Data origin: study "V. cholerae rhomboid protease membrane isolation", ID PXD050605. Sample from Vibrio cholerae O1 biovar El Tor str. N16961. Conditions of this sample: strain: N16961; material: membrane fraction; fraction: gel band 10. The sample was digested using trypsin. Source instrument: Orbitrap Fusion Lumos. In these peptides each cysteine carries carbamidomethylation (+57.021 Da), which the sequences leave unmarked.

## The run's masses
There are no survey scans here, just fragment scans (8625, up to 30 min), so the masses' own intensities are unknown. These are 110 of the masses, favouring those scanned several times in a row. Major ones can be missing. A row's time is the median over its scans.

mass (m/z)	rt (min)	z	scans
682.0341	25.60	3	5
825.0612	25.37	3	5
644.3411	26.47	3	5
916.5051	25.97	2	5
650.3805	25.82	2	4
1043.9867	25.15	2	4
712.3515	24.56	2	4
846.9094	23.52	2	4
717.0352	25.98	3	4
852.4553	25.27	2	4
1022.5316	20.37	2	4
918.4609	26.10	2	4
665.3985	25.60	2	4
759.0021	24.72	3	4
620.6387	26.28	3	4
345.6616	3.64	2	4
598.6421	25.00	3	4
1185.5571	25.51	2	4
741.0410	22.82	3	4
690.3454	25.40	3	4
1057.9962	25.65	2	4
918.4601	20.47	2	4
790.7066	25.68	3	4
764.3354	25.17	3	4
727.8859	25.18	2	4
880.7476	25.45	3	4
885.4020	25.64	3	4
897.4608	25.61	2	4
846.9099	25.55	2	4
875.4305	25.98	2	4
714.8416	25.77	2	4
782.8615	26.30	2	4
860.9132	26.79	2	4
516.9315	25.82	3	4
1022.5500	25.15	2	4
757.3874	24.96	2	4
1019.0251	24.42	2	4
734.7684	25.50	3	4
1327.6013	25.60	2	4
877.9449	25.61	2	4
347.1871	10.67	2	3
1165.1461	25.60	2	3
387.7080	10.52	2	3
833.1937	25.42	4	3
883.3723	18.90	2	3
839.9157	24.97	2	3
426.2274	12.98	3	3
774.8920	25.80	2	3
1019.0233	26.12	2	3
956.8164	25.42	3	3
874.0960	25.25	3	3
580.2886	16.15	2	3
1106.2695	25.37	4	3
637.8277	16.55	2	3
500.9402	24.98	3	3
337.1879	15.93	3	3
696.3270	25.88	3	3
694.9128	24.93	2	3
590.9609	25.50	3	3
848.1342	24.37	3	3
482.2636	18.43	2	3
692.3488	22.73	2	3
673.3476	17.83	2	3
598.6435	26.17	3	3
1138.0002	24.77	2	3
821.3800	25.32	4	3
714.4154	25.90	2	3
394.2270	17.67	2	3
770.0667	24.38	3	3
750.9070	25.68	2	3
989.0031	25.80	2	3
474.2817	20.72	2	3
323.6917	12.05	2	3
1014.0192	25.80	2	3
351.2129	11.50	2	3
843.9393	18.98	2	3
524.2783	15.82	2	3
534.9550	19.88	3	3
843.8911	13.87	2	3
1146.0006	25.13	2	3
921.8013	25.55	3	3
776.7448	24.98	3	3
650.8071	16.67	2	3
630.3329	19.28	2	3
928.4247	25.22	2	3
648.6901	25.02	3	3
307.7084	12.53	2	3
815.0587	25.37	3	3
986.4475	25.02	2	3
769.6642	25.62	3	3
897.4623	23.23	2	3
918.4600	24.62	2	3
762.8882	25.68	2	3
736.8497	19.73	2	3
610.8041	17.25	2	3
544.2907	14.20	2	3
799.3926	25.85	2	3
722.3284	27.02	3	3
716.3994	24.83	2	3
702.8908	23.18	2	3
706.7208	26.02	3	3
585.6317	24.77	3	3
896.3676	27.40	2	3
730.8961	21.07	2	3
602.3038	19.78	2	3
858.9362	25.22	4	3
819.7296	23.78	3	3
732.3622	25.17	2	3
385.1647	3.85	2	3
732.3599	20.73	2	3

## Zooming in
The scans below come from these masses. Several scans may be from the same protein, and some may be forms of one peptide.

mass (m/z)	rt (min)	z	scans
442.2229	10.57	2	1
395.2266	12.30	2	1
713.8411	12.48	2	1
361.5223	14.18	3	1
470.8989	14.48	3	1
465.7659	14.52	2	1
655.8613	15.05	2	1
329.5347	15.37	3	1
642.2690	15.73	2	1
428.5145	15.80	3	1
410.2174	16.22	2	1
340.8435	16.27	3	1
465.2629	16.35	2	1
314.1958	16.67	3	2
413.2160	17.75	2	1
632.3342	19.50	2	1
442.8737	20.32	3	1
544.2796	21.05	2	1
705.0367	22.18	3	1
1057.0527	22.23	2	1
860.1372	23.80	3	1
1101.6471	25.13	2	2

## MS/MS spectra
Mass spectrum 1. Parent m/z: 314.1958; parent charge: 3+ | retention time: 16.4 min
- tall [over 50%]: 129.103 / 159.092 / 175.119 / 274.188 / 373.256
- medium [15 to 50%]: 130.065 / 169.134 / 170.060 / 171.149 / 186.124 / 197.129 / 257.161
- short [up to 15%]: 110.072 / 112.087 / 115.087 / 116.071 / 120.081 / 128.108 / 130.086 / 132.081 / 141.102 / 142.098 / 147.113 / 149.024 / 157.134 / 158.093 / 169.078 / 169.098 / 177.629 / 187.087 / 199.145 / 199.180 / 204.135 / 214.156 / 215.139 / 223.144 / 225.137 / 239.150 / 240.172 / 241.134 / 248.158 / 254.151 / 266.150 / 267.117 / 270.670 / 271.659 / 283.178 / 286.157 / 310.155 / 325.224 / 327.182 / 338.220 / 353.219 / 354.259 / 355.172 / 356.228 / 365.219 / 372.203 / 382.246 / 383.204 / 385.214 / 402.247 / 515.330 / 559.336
Interpretation: GKPVWVVR, confident, 98%
Ion assignments:
112.087,immonium R-NH3
158.093,y1-NH3
159.092,immonium W
169.098,b2-NH3
169.134,internal-PV-CO
171.149,internal-VV-CO
175.119,y1
186.124,b2
197.129,internal-PV
199.145,internal-VV
257.161,y2-NH3
266.150,b3-NH3
271.659,y4-NH3²⁺
274.188,y2
283.178,b3
286.157,internal-VW
325.224,internal-KPV
356.228,y3-NH3
365.219,b4-NH3
373.256,y3
382.246,b4
559.336,y4

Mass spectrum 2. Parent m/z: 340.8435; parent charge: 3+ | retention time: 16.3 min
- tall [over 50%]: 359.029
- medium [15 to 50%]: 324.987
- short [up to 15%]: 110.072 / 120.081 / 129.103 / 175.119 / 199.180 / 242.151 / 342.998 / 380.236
Interpretation: FLAEEHFK, possible, 60% / something else, possible, 40%
Ion assignments:
110.072,immonium H
120.081,immonium F
129.103,y1-H2O

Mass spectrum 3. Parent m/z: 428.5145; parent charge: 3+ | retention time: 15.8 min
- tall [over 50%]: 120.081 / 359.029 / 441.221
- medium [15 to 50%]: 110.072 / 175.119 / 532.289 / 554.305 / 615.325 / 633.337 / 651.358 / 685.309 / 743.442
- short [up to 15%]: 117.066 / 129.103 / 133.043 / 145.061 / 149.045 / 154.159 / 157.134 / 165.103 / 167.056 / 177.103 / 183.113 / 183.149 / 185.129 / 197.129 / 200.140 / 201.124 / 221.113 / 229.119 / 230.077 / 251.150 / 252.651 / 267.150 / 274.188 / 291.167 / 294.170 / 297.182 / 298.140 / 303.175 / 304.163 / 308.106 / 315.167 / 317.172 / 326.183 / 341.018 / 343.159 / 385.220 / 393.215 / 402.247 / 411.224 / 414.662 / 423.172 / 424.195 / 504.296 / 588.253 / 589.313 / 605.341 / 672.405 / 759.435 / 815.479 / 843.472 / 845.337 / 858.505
Interpretation: SGFFCPCHGSK, confident, 99%
Ion assignments:
110.072,immonium H
117.066,a2
120.081,immonium F
129.103,y1-H2O
133.043,immonium C(cam)
145.061,b2
291.167,y3
343.159,y6²⁺
414.662,y7-NH3²⁺
423.172,y7²⁺
588.253,y5
685.309,y6
845.337,y7
Apparently also in the isolation window: LRDFTPLHER, 3+, precursor 428.57. Ions: y1 175.119, y2 304.163, b3 385.220, y3 441.221, b4 532.289, y4 554.305, b5 633.337, y5 651.358, b7 843.472

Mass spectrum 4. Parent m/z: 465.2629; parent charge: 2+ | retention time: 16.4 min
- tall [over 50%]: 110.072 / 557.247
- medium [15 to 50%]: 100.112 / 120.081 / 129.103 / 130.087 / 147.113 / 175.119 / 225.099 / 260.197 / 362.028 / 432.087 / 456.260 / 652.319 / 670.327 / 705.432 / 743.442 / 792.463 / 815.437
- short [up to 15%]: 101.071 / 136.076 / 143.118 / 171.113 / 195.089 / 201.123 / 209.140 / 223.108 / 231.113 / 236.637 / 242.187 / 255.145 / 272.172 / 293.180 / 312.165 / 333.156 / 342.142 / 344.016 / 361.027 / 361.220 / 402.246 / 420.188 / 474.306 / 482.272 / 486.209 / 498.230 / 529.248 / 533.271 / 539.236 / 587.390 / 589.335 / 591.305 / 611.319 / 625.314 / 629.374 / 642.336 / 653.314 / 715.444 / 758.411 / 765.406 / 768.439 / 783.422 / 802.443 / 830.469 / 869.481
Interpretation: HSFNALLK, confident, 99%
Ion assignments:
110.072,immonium H
120.081,immonium F
129.103,y1-H2O
130.087,y1-NH3
147.113,y1
225.099,b2
242.187,y2-H2O
260.197,y2
333.156,internal-FNA
420.188,internal-SFNA
456.260,parent-H2O²⁺
486.209,b4
539.236,b5-H2O
557.247,b5
642.336,a6
652.319,b6-H2O
670.327,b6
705.432,y6
765.406,b7-H2O
783.422,b7
792.463,y7

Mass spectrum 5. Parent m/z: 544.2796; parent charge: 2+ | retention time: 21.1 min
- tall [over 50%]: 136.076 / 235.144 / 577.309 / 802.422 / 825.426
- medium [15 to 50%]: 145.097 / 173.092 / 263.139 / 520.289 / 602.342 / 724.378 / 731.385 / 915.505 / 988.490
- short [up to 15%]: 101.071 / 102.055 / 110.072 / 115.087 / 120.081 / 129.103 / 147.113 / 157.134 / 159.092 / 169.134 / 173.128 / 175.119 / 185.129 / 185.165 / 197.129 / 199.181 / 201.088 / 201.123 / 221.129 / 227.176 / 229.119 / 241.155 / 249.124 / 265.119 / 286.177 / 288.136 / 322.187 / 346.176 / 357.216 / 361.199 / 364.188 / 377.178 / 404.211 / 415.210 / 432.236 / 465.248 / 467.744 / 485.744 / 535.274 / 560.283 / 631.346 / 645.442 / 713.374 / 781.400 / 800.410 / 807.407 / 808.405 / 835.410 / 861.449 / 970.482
Interpretation: VYTFGPTFR, confident, 99%
Ion assignments:
120.081,immonium F
136.076,immonium Y
175.119,y1
221.129,internal-TF-CO
235.144,a2
249.124,internal-TF
263.139,b2
265.119,internal-YT
322.187,y2
346.176,b3-H2O
364.188,b3
404.211,y7-H2O²⁺
485.744,y8-H2O²⁺
520.289,y4
535.274,parent-H2O²⁺
560.283,y5-NH3
577.309,y5
724.378,y6
808.405,y7-NH3
825.426,y7
970.482,y8-H2O
988.490,y8

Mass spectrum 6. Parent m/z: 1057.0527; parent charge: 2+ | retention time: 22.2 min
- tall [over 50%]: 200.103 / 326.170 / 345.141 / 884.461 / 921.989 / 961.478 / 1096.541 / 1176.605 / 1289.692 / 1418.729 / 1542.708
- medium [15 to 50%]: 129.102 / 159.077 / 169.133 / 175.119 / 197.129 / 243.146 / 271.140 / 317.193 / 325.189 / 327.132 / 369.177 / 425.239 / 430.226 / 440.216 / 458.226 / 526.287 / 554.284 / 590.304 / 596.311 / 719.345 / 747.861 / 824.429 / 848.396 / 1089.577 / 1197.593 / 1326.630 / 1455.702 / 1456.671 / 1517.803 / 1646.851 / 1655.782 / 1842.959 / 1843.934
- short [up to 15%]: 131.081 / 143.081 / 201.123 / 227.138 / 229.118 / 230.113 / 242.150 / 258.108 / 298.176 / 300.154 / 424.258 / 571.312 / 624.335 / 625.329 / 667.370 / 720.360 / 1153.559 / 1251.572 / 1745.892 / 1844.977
Interpretation: AAGAPVEVEISKLEEGQMVR, confident, 99%
Ion assignments:
143.081,b2
175.119,y1
200.103,b3
243.146,a4
271.140,b4
325.189,internal-GAPV
326.170,internal-PVE
425.239,internal-PVEV
554.284,internal-PVEVE
590.304,y5
596.311,b7
667.370,internal-PVEVEI
719.345,y6
824.429,b9
848.396,y7
921.989,y16²⁺
961.478,y8
1089.577,y9
1176.605,y10
1289.692,y11
1418.729,y12
1517.803,y13
1646.851,y14
1745.892,y15
1842.959,y16

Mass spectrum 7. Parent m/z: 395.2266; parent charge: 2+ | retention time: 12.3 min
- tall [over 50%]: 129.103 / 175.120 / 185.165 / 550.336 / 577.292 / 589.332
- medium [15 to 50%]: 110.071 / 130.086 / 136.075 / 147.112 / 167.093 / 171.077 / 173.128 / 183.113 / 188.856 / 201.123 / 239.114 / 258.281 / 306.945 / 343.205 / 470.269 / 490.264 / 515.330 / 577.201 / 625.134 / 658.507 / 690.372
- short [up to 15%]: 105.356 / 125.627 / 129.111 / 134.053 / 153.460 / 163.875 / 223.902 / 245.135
Interpretation: VTVVSER, probable, 95%
Ion assignments:
173.128,a2
175.120,y1
183.113,b2-H2O
201.123,b2
490.264,y4
589.332,y5
690.372,y6

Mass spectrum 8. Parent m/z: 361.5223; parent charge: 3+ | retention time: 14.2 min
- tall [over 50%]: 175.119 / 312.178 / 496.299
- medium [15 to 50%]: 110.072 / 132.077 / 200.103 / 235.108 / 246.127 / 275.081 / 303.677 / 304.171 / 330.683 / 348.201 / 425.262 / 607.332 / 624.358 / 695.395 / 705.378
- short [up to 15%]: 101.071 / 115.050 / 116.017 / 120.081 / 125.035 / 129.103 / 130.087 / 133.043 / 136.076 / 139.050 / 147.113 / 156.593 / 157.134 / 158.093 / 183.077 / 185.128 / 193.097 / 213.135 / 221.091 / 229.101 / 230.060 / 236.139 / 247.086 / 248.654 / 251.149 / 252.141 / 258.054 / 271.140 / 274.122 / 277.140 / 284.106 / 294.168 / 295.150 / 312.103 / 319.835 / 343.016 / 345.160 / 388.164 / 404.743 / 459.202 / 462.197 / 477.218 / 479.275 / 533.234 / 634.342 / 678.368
Interpretation: NCLAQAIHR, confident, 99%
Ion assignments:
101.071,immonium Q
110.072,immonium H
133.043,immonium C(cam)
156.593,y2²⁺
157.134,internal-LA-CO
158.093,y1-NH3
175.119,y1
185.128,internal-LA
200.103,internal-AQ
213.135,y3²⁺
246.127,internal-CL-CO
247.086,a2
248.654,y4²⁺
251.149,internal-IH
258.054,b2-NH3
271.140,internal-AQA
274.122,internal-CL
275.081,b2
294.168,y2-H2O
295.150,y2-NH3
304.171,y5-NH3²⁺
312.178,y2
345.160,internal-CLA
348.201,y6²⁺
388.164,b3
404.743,y7²⁺
425.262,y3
459.202,b4
479.275,y4-NH3
496.299,y4
607.332,y5-NH3
624.358,y5
678.368,y6-NH3
695.395,y6

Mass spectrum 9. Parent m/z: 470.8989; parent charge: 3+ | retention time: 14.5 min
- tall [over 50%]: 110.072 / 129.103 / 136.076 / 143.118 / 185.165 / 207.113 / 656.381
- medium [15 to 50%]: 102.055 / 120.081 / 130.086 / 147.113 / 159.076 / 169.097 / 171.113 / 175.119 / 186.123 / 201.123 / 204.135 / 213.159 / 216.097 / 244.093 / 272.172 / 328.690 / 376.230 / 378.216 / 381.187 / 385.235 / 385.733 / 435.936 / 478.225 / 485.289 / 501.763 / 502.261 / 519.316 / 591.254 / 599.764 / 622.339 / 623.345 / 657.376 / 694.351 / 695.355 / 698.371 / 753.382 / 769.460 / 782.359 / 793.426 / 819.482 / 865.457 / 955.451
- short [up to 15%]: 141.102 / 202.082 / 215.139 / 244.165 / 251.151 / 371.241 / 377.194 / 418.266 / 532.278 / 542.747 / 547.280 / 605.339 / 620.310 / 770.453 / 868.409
Interpretation: VINESDMHNVPR, confident, 99%
Ion assignments:
102.055,immonium E
110.072,immonium H
175.119,y1
185.165,a2
186.123,y3²⁺
213.159,b2
272.172,y2
371.241,y3
377.194,y6²⁺
478.225,y8²⁺
485.289,y4
542.747,y9²⁺
591.254,y10-NH3²⁺
599.764,y10²⁺
622.339,y5
753.382,y6
868.409,y7
955.451,y8

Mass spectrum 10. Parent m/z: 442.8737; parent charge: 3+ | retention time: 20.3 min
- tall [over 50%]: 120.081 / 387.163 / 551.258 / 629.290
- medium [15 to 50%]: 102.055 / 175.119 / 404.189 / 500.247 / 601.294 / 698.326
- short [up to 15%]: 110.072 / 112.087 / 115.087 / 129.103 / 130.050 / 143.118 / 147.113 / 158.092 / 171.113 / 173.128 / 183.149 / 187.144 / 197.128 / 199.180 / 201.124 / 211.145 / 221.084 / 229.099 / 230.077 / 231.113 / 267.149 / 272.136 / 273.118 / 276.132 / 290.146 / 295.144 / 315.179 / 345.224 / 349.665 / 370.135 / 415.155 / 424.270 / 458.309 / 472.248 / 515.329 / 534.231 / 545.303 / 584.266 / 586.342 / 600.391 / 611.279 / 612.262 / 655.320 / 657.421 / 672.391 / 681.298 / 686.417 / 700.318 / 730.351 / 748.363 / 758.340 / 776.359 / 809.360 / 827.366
Interpretation: RDDLEFFNDR, confident, 99%
Ion assignments:
102.055,immonium E
112.087,immonium R-NH3
120.081,immonium F
158.092,y1-NH3
175.119,y1
230.077,internal-ND
267.149,internal-FF-CO
272.136,b2
273.118,y2-NH3
276.132,y4²⁺
290.146,y2
295.144,internal-FF
349.665,y5²⁺
370.135,b3-NH3
387.163,b3
404.189,y3
472.248,a4
500.247,b4
534.231,y4-NH3
551.258,y4
601.294,a5
611.279,b5-H2O
612.262,b5-NH3
629.290,b5
681.298,y5-NH3
698.326,y5
748.363,a6
758.340,b6-H2O
776.359,b6
809.360,y6-H2O
827.366,y6

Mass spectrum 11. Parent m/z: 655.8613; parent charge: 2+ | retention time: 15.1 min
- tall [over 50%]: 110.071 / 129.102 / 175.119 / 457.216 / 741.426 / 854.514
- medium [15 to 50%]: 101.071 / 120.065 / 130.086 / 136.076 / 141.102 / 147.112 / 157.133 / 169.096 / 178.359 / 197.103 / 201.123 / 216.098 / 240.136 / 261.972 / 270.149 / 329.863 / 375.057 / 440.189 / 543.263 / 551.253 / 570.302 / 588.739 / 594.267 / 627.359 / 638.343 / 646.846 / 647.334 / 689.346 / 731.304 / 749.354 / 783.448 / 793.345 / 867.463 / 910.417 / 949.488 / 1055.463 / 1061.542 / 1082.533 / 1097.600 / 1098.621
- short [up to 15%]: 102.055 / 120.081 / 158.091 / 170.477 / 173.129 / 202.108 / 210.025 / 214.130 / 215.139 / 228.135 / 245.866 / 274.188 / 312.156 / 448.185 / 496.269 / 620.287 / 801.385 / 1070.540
Interpretation: GRQDLPLSPTAR, confident, 99%
Ion assignments:
101.071,immonium Q
158.091,y1-NH3
175.119,y1
197.103,b2-NH3
214.130,b2
440.189,b4-NH3
457.216,b4
570.302,b5
627.359,y11²⁺
646.846,parent-H2O²⁺
741.426,y7
854.514,y8
867.463,b8
1097.600,y10

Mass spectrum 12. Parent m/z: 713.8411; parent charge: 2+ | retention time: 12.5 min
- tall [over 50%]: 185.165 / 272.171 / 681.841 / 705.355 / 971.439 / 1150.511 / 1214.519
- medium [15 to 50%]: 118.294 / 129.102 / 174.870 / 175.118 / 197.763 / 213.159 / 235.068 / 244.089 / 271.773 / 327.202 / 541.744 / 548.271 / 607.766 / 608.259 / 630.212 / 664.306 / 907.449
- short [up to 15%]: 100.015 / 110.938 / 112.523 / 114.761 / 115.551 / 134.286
Relative to scan 9, this peptide measures about 15.99 Da heavier. The peaks in common include that scan's b2, y1 and y2. Shifted by that mass, divided by the ion's charge: that scan's y8 to 971.439, y10²⁺ to 607.766.
Interpretation: VINESDM[Oxidation]HNVPR, confident, 99%
Ion assignments:
175.118,y1
185.165,a2
213.159,b2
272.171,y2
327.202,b3
607.766,y10²⁺
664.306,y11²⁺
681.841,parent-CH4SO²⁺
971.439,y8
1214.519,y10

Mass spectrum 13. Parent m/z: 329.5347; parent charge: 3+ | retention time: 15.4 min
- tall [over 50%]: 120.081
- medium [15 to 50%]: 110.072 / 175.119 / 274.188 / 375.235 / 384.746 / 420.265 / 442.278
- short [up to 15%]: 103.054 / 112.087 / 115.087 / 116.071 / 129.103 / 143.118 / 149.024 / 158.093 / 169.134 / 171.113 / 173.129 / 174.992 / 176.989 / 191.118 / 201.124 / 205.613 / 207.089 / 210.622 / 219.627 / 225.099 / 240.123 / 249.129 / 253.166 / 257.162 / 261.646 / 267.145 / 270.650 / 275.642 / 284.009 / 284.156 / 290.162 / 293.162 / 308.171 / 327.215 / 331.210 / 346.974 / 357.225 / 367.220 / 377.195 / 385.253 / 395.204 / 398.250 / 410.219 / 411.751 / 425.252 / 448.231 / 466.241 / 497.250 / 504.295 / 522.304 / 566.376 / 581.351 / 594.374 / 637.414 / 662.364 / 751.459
Interpretation: FAGLRPVAR, probable, 95%
Ion assignments:
112.087,immonium R-NH3
120.081,immonium F
158.093,y1-NH3
175.119,y1
191.118,a2
327.215,y3-H2O
384.746,y7²⁺
398.250,internal-AGLR
411.751,y8-NH3²⁺
420.265,y8²⁺
425.252,y4-NH3
442.278,y4
581.351,y5-NH3
751.459,y7-NH3
Apparently also in the isolation window: GLHSAFTVR, 3+, precursor 329.85. Ions: b2 171.113, y2 274.188, b3 308.171, y3 375.235, b4 395.204, b5 466.241, y4 522.304

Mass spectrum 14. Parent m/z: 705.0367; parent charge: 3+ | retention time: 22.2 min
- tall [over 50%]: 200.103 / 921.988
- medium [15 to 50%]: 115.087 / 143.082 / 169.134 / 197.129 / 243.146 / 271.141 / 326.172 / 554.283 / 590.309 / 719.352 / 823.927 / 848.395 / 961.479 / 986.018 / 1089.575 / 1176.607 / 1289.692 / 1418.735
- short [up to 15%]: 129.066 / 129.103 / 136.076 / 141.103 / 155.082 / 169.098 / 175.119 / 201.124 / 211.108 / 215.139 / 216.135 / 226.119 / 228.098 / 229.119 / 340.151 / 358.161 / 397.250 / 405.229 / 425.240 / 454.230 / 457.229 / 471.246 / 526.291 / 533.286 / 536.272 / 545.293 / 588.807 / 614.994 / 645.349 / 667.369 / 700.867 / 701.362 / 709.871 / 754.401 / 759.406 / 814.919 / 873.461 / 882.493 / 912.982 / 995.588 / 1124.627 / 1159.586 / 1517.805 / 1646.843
The same neutral mass as scan 6, at another charge and at about the same time. The peaks in common include scan 6's y8, y9, y10, y11, y12, y13, y14 and y16²⁺.
Interpretation: AAGAPVEVEISKLEEGQMVR, confident, 99%
Ion assignments:
115.087,a2
129.066,internal-AG
141.103,internal-AP-CO
143.082,b2
169.098,internal-AP
169.134,internal-PV-CO
175.119,y1
197.129,internal-PV
200.103,b3
201.124,internal-IS
211.108,internal-VE-H2O
216.135,internal-SK
226.119,internal-GAP
229.119,internal-VE
243.146,a4
271.141,b4
326.172,internal-PVE
340.151,internal-EVE-H2O
358.161,internal-EVE
405.229,y3
425.240,internal-PVEV
457.229,internal-VEVE
471.246,internal-EVEI
533.286,y4
545.293,y9²⁺
554.283,internal-PVEVE
588.807,y10²⁺
590.309,y5
645.349,y11²⁺
667.369,internal-PVEVEI
700.867,y12-H2O²⁺
701.362,y12-NH3²⁺
709.871,y12²⁺
719.352,y6
759.406,y13²⁺
814.919,y14-H2O²⁺
823.927,y14²⁺
848.395,y7
873.461,y15²⁺
912.982,y16-H2O²⁺
921.988,y16²⁺
961.479,y8
986.018,y18²⁺
1089.575,y9
1159.586,y10-NH3
1176.607,y10
1289.692,y11
1418.735,y12
1517.805,y13
1646.843,y14

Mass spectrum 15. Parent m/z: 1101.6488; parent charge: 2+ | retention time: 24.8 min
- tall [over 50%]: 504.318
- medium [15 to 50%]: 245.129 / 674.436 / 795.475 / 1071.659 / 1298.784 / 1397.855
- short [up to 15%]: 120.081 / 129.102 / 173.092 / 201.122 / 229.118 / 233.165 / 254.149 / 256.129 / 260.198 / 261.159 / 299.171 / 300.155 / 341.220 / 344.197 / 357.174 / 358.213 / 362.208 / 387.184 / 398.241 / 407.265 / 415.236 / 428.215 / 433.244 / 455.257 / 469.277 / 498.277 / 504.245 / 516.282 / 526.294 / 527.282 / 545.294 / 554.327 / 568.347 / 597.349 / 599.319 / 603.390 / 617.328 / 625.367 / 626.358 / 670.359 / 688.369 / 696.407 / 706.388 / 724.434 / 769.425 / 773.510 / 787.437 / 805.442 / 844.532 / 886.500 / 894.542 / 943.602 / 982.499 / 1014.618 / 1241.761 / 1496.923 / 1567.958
Interpretation: FLTATTAVVGGLGAVAVAVPFIK, confident, 99%
Ion assignments:
120.081,immonium F
129.102,y1-H2O
173.092,internal-TA
233.165,a2
245.129,internal-PF
260.198,y2
261.159,b2
299.171,internal-GLGA
341.220,internal-LGAV
344.197,b3-H2O
358.213,internal-PFI
362.208,b3
407.265,y3
415.236,b4-H2O
433.244,b4
504.318,y4
516.282,b5-H2O
603.390,y5
617.328,b6-H2O
674.436,y6
688.369,b7-H2O
706.388,b7
787.437,b8-H2O
805.442,b8
844.532,y8
886.500,b9-H2O
943.602,y9
1071.659,y11
1241.761,y13
1298.784,y14
1397.855,y15
1496.923,y16
1567.958,y17

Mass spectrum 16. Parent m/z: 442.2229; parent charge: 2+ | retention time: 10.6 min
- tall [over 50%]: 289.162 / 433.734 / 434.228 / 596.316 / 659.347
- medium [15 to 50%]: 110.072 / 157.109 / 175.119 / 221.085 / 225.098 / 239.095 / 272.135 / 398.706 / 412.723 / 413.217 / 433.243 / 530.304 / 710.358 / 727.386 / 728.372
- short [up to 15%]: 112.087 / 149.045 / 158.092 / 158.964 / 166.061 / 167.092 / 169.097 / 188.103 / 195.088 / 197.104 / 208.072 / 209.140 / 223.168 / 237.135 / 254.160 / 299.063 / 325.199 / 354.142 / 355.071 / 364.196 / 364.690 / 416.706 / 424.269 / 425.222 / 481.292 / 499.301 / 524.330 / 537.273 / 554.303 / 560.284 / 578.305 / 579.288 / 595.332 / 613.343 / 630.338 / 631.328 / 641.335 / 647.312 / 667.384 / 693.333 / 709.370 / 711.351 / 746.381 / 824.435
Interpretation: SHENQLR, probable, 95%
Ion assignments:
110.072,immonium H
112.087,immonium R-NH3
157.109,y1-H2O
158.092,y1-NH3
175.119,y1
197.104,a2
225.098,b2
354.142,b3
398.706,y6²⁺
530.304,y4
641.335,y5-H2O
659.347,y5
Apparently also in the isolation window: RPAVGNNR, 2+, precursor 442.25. Ions: b2 254.160, y2 289.162, b3 325.199, b4 424.269, b5 481.292, b6 595.332, b7 709.370, y7 727.386

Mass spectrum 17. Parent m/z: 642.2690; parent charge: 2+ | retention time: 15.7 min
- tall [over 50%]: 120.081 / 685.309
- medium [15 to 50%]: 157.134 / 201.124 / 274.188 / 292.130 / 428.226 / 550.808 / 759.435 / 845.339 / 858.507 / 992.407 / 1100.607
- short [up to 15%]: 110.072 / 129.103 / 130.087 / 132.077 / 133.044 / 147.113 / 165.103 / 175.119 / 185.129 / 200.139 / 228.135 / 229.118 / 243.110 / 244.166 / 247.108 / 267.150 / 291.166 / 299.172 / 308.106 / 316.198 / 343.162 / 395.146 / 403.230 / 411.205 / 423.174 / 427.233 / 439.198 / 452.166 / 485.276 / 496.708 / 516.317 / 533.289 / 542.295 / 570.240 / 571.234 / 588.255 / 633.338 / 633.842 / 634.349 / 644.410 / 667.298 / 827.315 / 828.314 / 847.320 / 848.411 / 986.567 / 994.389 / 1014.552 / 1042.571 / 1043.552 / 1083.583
The same neutral mass as scan 3, at another charge and at about the same time. Recurring here: that scan's y3, y5, y6, y6²⁺, y7 and y7²⁺.
Interpretation: SGFFCPCHGSK, confident, 99%
Ion assignments:
110.072,immonium H
120.081,immonium F
129.103,y1-H2O
130.087,y1-NH3
133.044,immonium C(cam)
147.113,y1
291.166,y3
292.130,b3
308.106,internal-FC
343.162,y6²⁺
411.205,a4
423.174,y7²⁺
428.226,y4
439.198,b4
496.708,y8²⁺
570.240,y9²⁺
571.234,y5-NH3
588.255,y5
667.298,y6-H2O
685.309,y6
828.314,y7-NH3
845.339,y7
992.407,y8
Apparently also in the isolation window: AINQVDKLEVR, 2+, precursor 642.87. Ions: y1 175.119, b2 185.129, y2 274.188, b3 299.172, y3 403.230, b4 427.233, y4 516.317, y5 644.410, y6 759.435, y7 858.507, y8 986.567, y9 1100.607

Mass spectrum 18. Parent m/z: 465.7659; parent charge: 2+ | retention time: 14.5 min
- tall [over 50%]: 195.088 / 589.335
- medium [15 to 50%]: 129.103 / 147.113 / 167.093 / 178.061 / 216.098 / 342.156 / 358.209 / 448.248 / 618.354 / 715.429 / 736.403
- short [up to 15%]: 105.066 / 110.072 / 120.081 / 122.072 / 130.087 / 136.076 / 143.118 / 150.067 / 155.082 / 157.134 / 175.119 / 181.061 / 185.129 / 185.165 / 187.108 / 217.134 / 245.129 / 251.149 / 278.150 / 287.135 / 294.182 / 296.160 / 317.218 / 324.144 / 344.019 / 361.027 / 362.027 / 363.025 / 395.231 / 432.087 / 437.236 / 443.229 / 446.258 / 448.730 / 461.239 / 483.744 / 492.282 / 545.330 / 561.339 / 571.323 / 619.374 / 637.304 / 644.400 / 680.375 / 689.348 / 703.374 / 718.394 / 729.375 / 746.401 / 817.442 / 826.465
Interpretation: SQAVVEGLK, confident, 99%
Ion assignments:
129.103,y1-H2O
130.087,y1-NH3
147.113,y1
216.098,b2
287.135,b3
317.218,y3
446.258,y4
545.330,y5
644.400,y6
715.429,y7
826.465,y8-NH3
Apparently also in the isolation window: GHFPPTFK, 2+, precursor 465.75. Ions: b2 195.088, y2 294.182, b3 342.156, y3 395.231, y4 492.282, y5 589.335, y6 736.403

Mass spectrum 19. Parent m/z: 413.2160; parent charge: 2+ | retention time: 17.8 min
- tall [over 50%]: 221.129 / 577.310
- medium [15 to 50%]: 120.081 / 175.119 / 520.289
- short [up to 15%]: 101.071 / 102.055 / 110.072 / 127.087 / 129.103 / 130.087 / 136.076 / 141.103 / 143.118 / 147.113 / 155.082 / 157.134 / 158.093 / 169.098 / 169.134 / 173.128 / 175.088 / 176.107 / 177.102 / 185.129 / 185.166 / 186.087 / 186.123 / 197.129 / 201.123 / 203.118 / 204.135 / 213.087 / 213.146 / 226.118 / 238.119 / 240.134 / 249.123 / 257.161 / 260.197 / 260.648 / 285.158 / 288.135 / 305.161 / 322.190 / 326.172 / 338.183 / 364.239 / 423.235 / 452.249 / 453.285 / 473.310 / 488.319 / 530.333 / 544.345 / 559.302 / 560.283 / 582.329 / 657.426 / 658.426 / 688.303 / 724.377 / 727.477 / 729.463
Relative to scan 5, the neutral mass is about 262.13 Da lighter. The peaks in common include that scan's y1, y2, y4, y5 and y6.
Interpretation: TFGPTFR, confident, 99%
Ion assignments:
120.081,immonium F
127.087,internal-GP-CO
155.082,internal-GP
158.093,y1-NH3
175.119,y1
221.129,a2
249.123,b2
260.648,y4²⁺
288.135,b3-H2O
305.161,y2-NH3
322.190,y2
423.235,y3
520.289,y4
559.302,y5-H2O
560.283,y5-NH3
577.310,y5
724.377,y6

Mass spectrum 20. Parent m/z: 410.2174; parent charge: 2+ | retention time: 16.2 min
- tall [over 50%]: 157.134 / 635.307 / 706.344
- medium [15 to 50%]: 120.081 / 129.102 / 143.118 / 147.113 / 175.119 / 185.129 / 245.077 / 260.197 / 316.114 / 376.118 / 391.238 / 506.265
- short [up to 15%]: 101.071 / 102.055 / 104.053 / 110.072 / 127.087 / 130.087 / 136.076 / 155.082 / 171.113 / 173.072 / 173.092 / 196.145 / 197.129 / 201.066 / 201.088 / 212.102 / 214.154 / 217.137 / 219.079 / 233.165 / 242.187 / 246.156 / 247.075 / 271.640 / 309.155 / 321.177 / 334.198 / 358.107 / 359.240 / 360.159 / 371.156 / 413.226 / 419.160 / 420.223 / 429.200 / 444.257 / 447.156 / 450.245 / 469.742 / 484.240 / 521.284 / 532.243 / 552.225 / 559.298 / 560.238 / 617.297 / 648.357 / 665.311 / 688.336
Interpretation: LAEDMLK, confident, 99%
Ion assignments:
102.055,immonium E
104.053,immonium M
129.102,y1-H2O
130.087,y1-NH3
147.113,y1
157.134,a2
173.092,internal-AE-CO
185.129,b2
201.088,internal-AE
219.079,internal-DM-CO
242.187,y2-H2O
245.077,internal-ED
247.075,internal-DM
260.197,y2
309.155,y5-H2O²⁺
316.114,internal-AED
358.107,internal-EDM-H2O
360.159,internal-DML
376.118,internal-EDM
391.238,y3
429.200,b4
447.156,internal-AEDM
506.265,y4
532.243,a5
560.238,b5
617.297,y5-H2O
635.307,y5
688.336,y6-H2O
706.344,y6

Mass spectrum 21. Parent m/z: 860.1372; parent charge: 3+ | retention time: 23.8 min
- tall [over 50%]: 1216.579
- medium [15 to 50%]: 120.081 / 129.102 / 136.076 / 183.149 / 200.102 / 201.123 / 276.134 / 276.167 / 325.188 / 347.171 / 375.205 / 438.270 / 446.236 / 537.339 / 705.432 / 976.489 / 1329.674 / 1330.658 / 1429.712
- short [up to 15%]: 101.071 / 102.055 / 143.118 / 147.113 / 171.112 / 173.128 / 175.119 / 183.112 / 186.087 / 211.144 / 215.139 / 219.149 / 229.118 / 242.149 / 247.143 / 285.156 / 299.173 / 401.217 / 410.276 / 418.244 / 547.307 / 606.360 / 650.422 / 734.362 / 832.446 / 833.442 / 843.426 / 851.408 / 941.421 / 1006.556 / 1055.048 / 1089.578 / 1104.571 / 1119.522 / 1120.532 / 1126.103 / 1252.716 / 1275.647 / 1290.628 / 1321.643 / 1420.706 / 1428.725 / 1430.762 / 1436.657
Interpretation: VFQAVPAPLNLVIPPHMYLSDTR, probable, 90%
Ion assignments:
101.071,immonium Q
120.081,immonium F
136.076,immonium Y
175.119,y1
219.149,a2
247.143,b2
276.167,y2
299.173,internal-QAV
325.188,internal-PLN
347.171,internal-FQA
375.205,b3
418.244,a4
438.270,internal-PLNL
446.236,b4
537.339,internal-PLNLV
606.360,internal-PAPLNL
650.422,internal-PLNLVI
1119.522,y9
1120.532,y9 isotope
1216.579,y10
1329.674,y11
1428.725,y12

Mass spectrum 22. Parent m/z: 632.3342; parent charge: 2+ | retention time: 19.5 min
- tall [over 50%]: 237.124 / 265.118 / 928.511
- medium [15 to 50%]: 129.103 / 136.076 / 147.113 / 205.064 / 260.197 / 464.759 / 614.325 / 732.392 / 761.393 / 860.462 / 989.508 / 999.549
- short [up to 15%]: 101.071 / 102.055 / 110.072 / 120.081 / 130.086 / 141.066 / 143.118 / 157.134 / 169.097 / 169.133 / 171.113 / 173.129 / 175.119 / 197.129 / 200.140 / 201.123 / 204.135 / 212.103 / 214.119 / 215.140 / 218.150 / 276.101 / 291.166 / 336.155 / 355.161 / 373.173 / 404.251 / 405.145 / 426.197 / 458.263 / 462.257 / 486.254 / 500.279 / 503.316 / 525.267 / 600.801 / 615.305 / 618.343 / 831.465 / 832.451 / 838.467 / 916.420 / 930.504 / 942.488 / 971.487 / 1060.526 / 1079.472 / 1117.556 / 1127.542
Interpretation: TYAPVNDVLSGK, confident, 99%
Ion assignments:
129.103,y1-H2O
130.086,y1-NH3
136.076,immonium Y
147.113,y1
169.097,internal-AP
169.133,internal-PV-CO
173.129,internal-LS-CO
197.129,internal-PV
201.123,internal-LS
204.135,y2
214.119,internal-VN
237.124,a2
265.118,b2
291.166,y3
336.155,b3
404.251,y4
426.197,internal-PVND
464.759,y9²⁺
500.279,y10²⁺
503.316,y5
525.267,internal-PVNDV
618.343,y6
732.392,y7
831.465,y8
928.511,y9
999.549,y10
1060.526,b10
1117.556,b11

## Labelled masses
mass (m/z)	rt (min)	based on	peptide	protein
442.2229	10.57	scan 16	SHENQLR	Ubiquinol-cytochrome c reductase iron-sulfur subunit (Q9KUE8)
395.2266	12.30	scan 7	VTVVSER	bolA
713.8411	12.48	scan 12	VINESDM[Oxidation]HNVPR	bolA
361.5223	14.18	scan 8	NCLAQAIHR	asnS
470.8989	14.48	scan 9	VINESDMHNVPR	bolA
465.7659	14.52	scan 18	SQAVVEGLK	Ubiquinol-cytochrome c reductase iron-sulfur subunit (Q9KUE8)
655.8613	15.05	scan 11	GRQDLPLSPTAR	dnaX
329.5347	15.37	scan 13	FAGLRPVAR	bolA
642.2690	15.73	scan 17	SGFFCPCHGSK	Ubiquinol-cytochrome c reductase iron-sulfur subunit (Q9KUE8)
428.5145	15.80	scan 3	SGFFCPCHGSK	Ubiquinol-cytochrome c reductase iron-sulfur subunit (Q9KUE8)
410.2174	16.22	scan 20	LAEDMLK	asnS
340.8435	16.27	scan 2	FLAEEHFK (uncertain)	asnS, if the peptide is right
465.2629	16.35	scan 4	HSFNALLK	dnaX
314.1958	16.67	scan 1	GKPVWVVR	Ubiquinol-cytochrome c reductase iron-sulfur subunit (Q9KUE8)
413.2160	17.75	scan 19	TFGPTFR	asnS
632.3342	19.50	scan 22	TYAPVNDVLSGK	asnS
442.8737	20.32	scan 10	RDDLEFFNDR	asnS
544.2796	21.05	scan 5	VYTFGPTFR	asnS
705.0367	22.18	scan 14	AAGAPVEVEISKLEEGQMVR	Ubiquinol-cytochrome c reductase iron-sulfur subunit (Q9KUE8)
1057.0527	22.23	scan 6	AAGAPVEVEISKLEEGQMVR	Ubiquinol-cytochrome c reductase iron-sulfur subunit (Q9KUE8)
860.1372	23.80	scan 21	VFQAVPAPLNLVIPPHMYLSDTR	Ubiquinol-cytochrome c reductase iron-sulfur subunit (Q9KUE8)
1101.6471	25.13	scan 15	FLTATTAVVGGLGAVAVAVPFIK	Ubiquinol-cytochrome c reductase iron-sulfur subunit (Q9KUE8)

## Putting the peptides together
- Scans 1, 3, 6, 14, 15, 16, 17, 18 and 21: 7 peptides of Ubiquinol-cytochrome c reductase iron-sulfur subunit (VC_0573, Q9KUE8). These scans cover residues 13-35, 45-64, 69-76, 78-93, 147-157 and 164-186 of its 197 residues.
- Scans 4 and 11: 2 peptides of DNA polymerase III subunit gamma/tau (dnaX, Q9KT51). These scans cover residues 134-141 and 334-345 of its 692 residues.
- Scans 5, 8, 10, 19, 20 and 22: 6 peptides of Asparagine--tRNA ligase (asnS, Q9KSF9). These scans cover residues 2-13, 142-150, 226-234, 265-271 and 282-291 of its 466 residues. Scan 2 may belong here too.
- Scans 7, 9, 12 and 13: 3 peptides of DNA-binding transcriptional regulator BolA (bolA, Q9KPS0). These scans cover residues 21-32 and 40-55 of its 106 residues.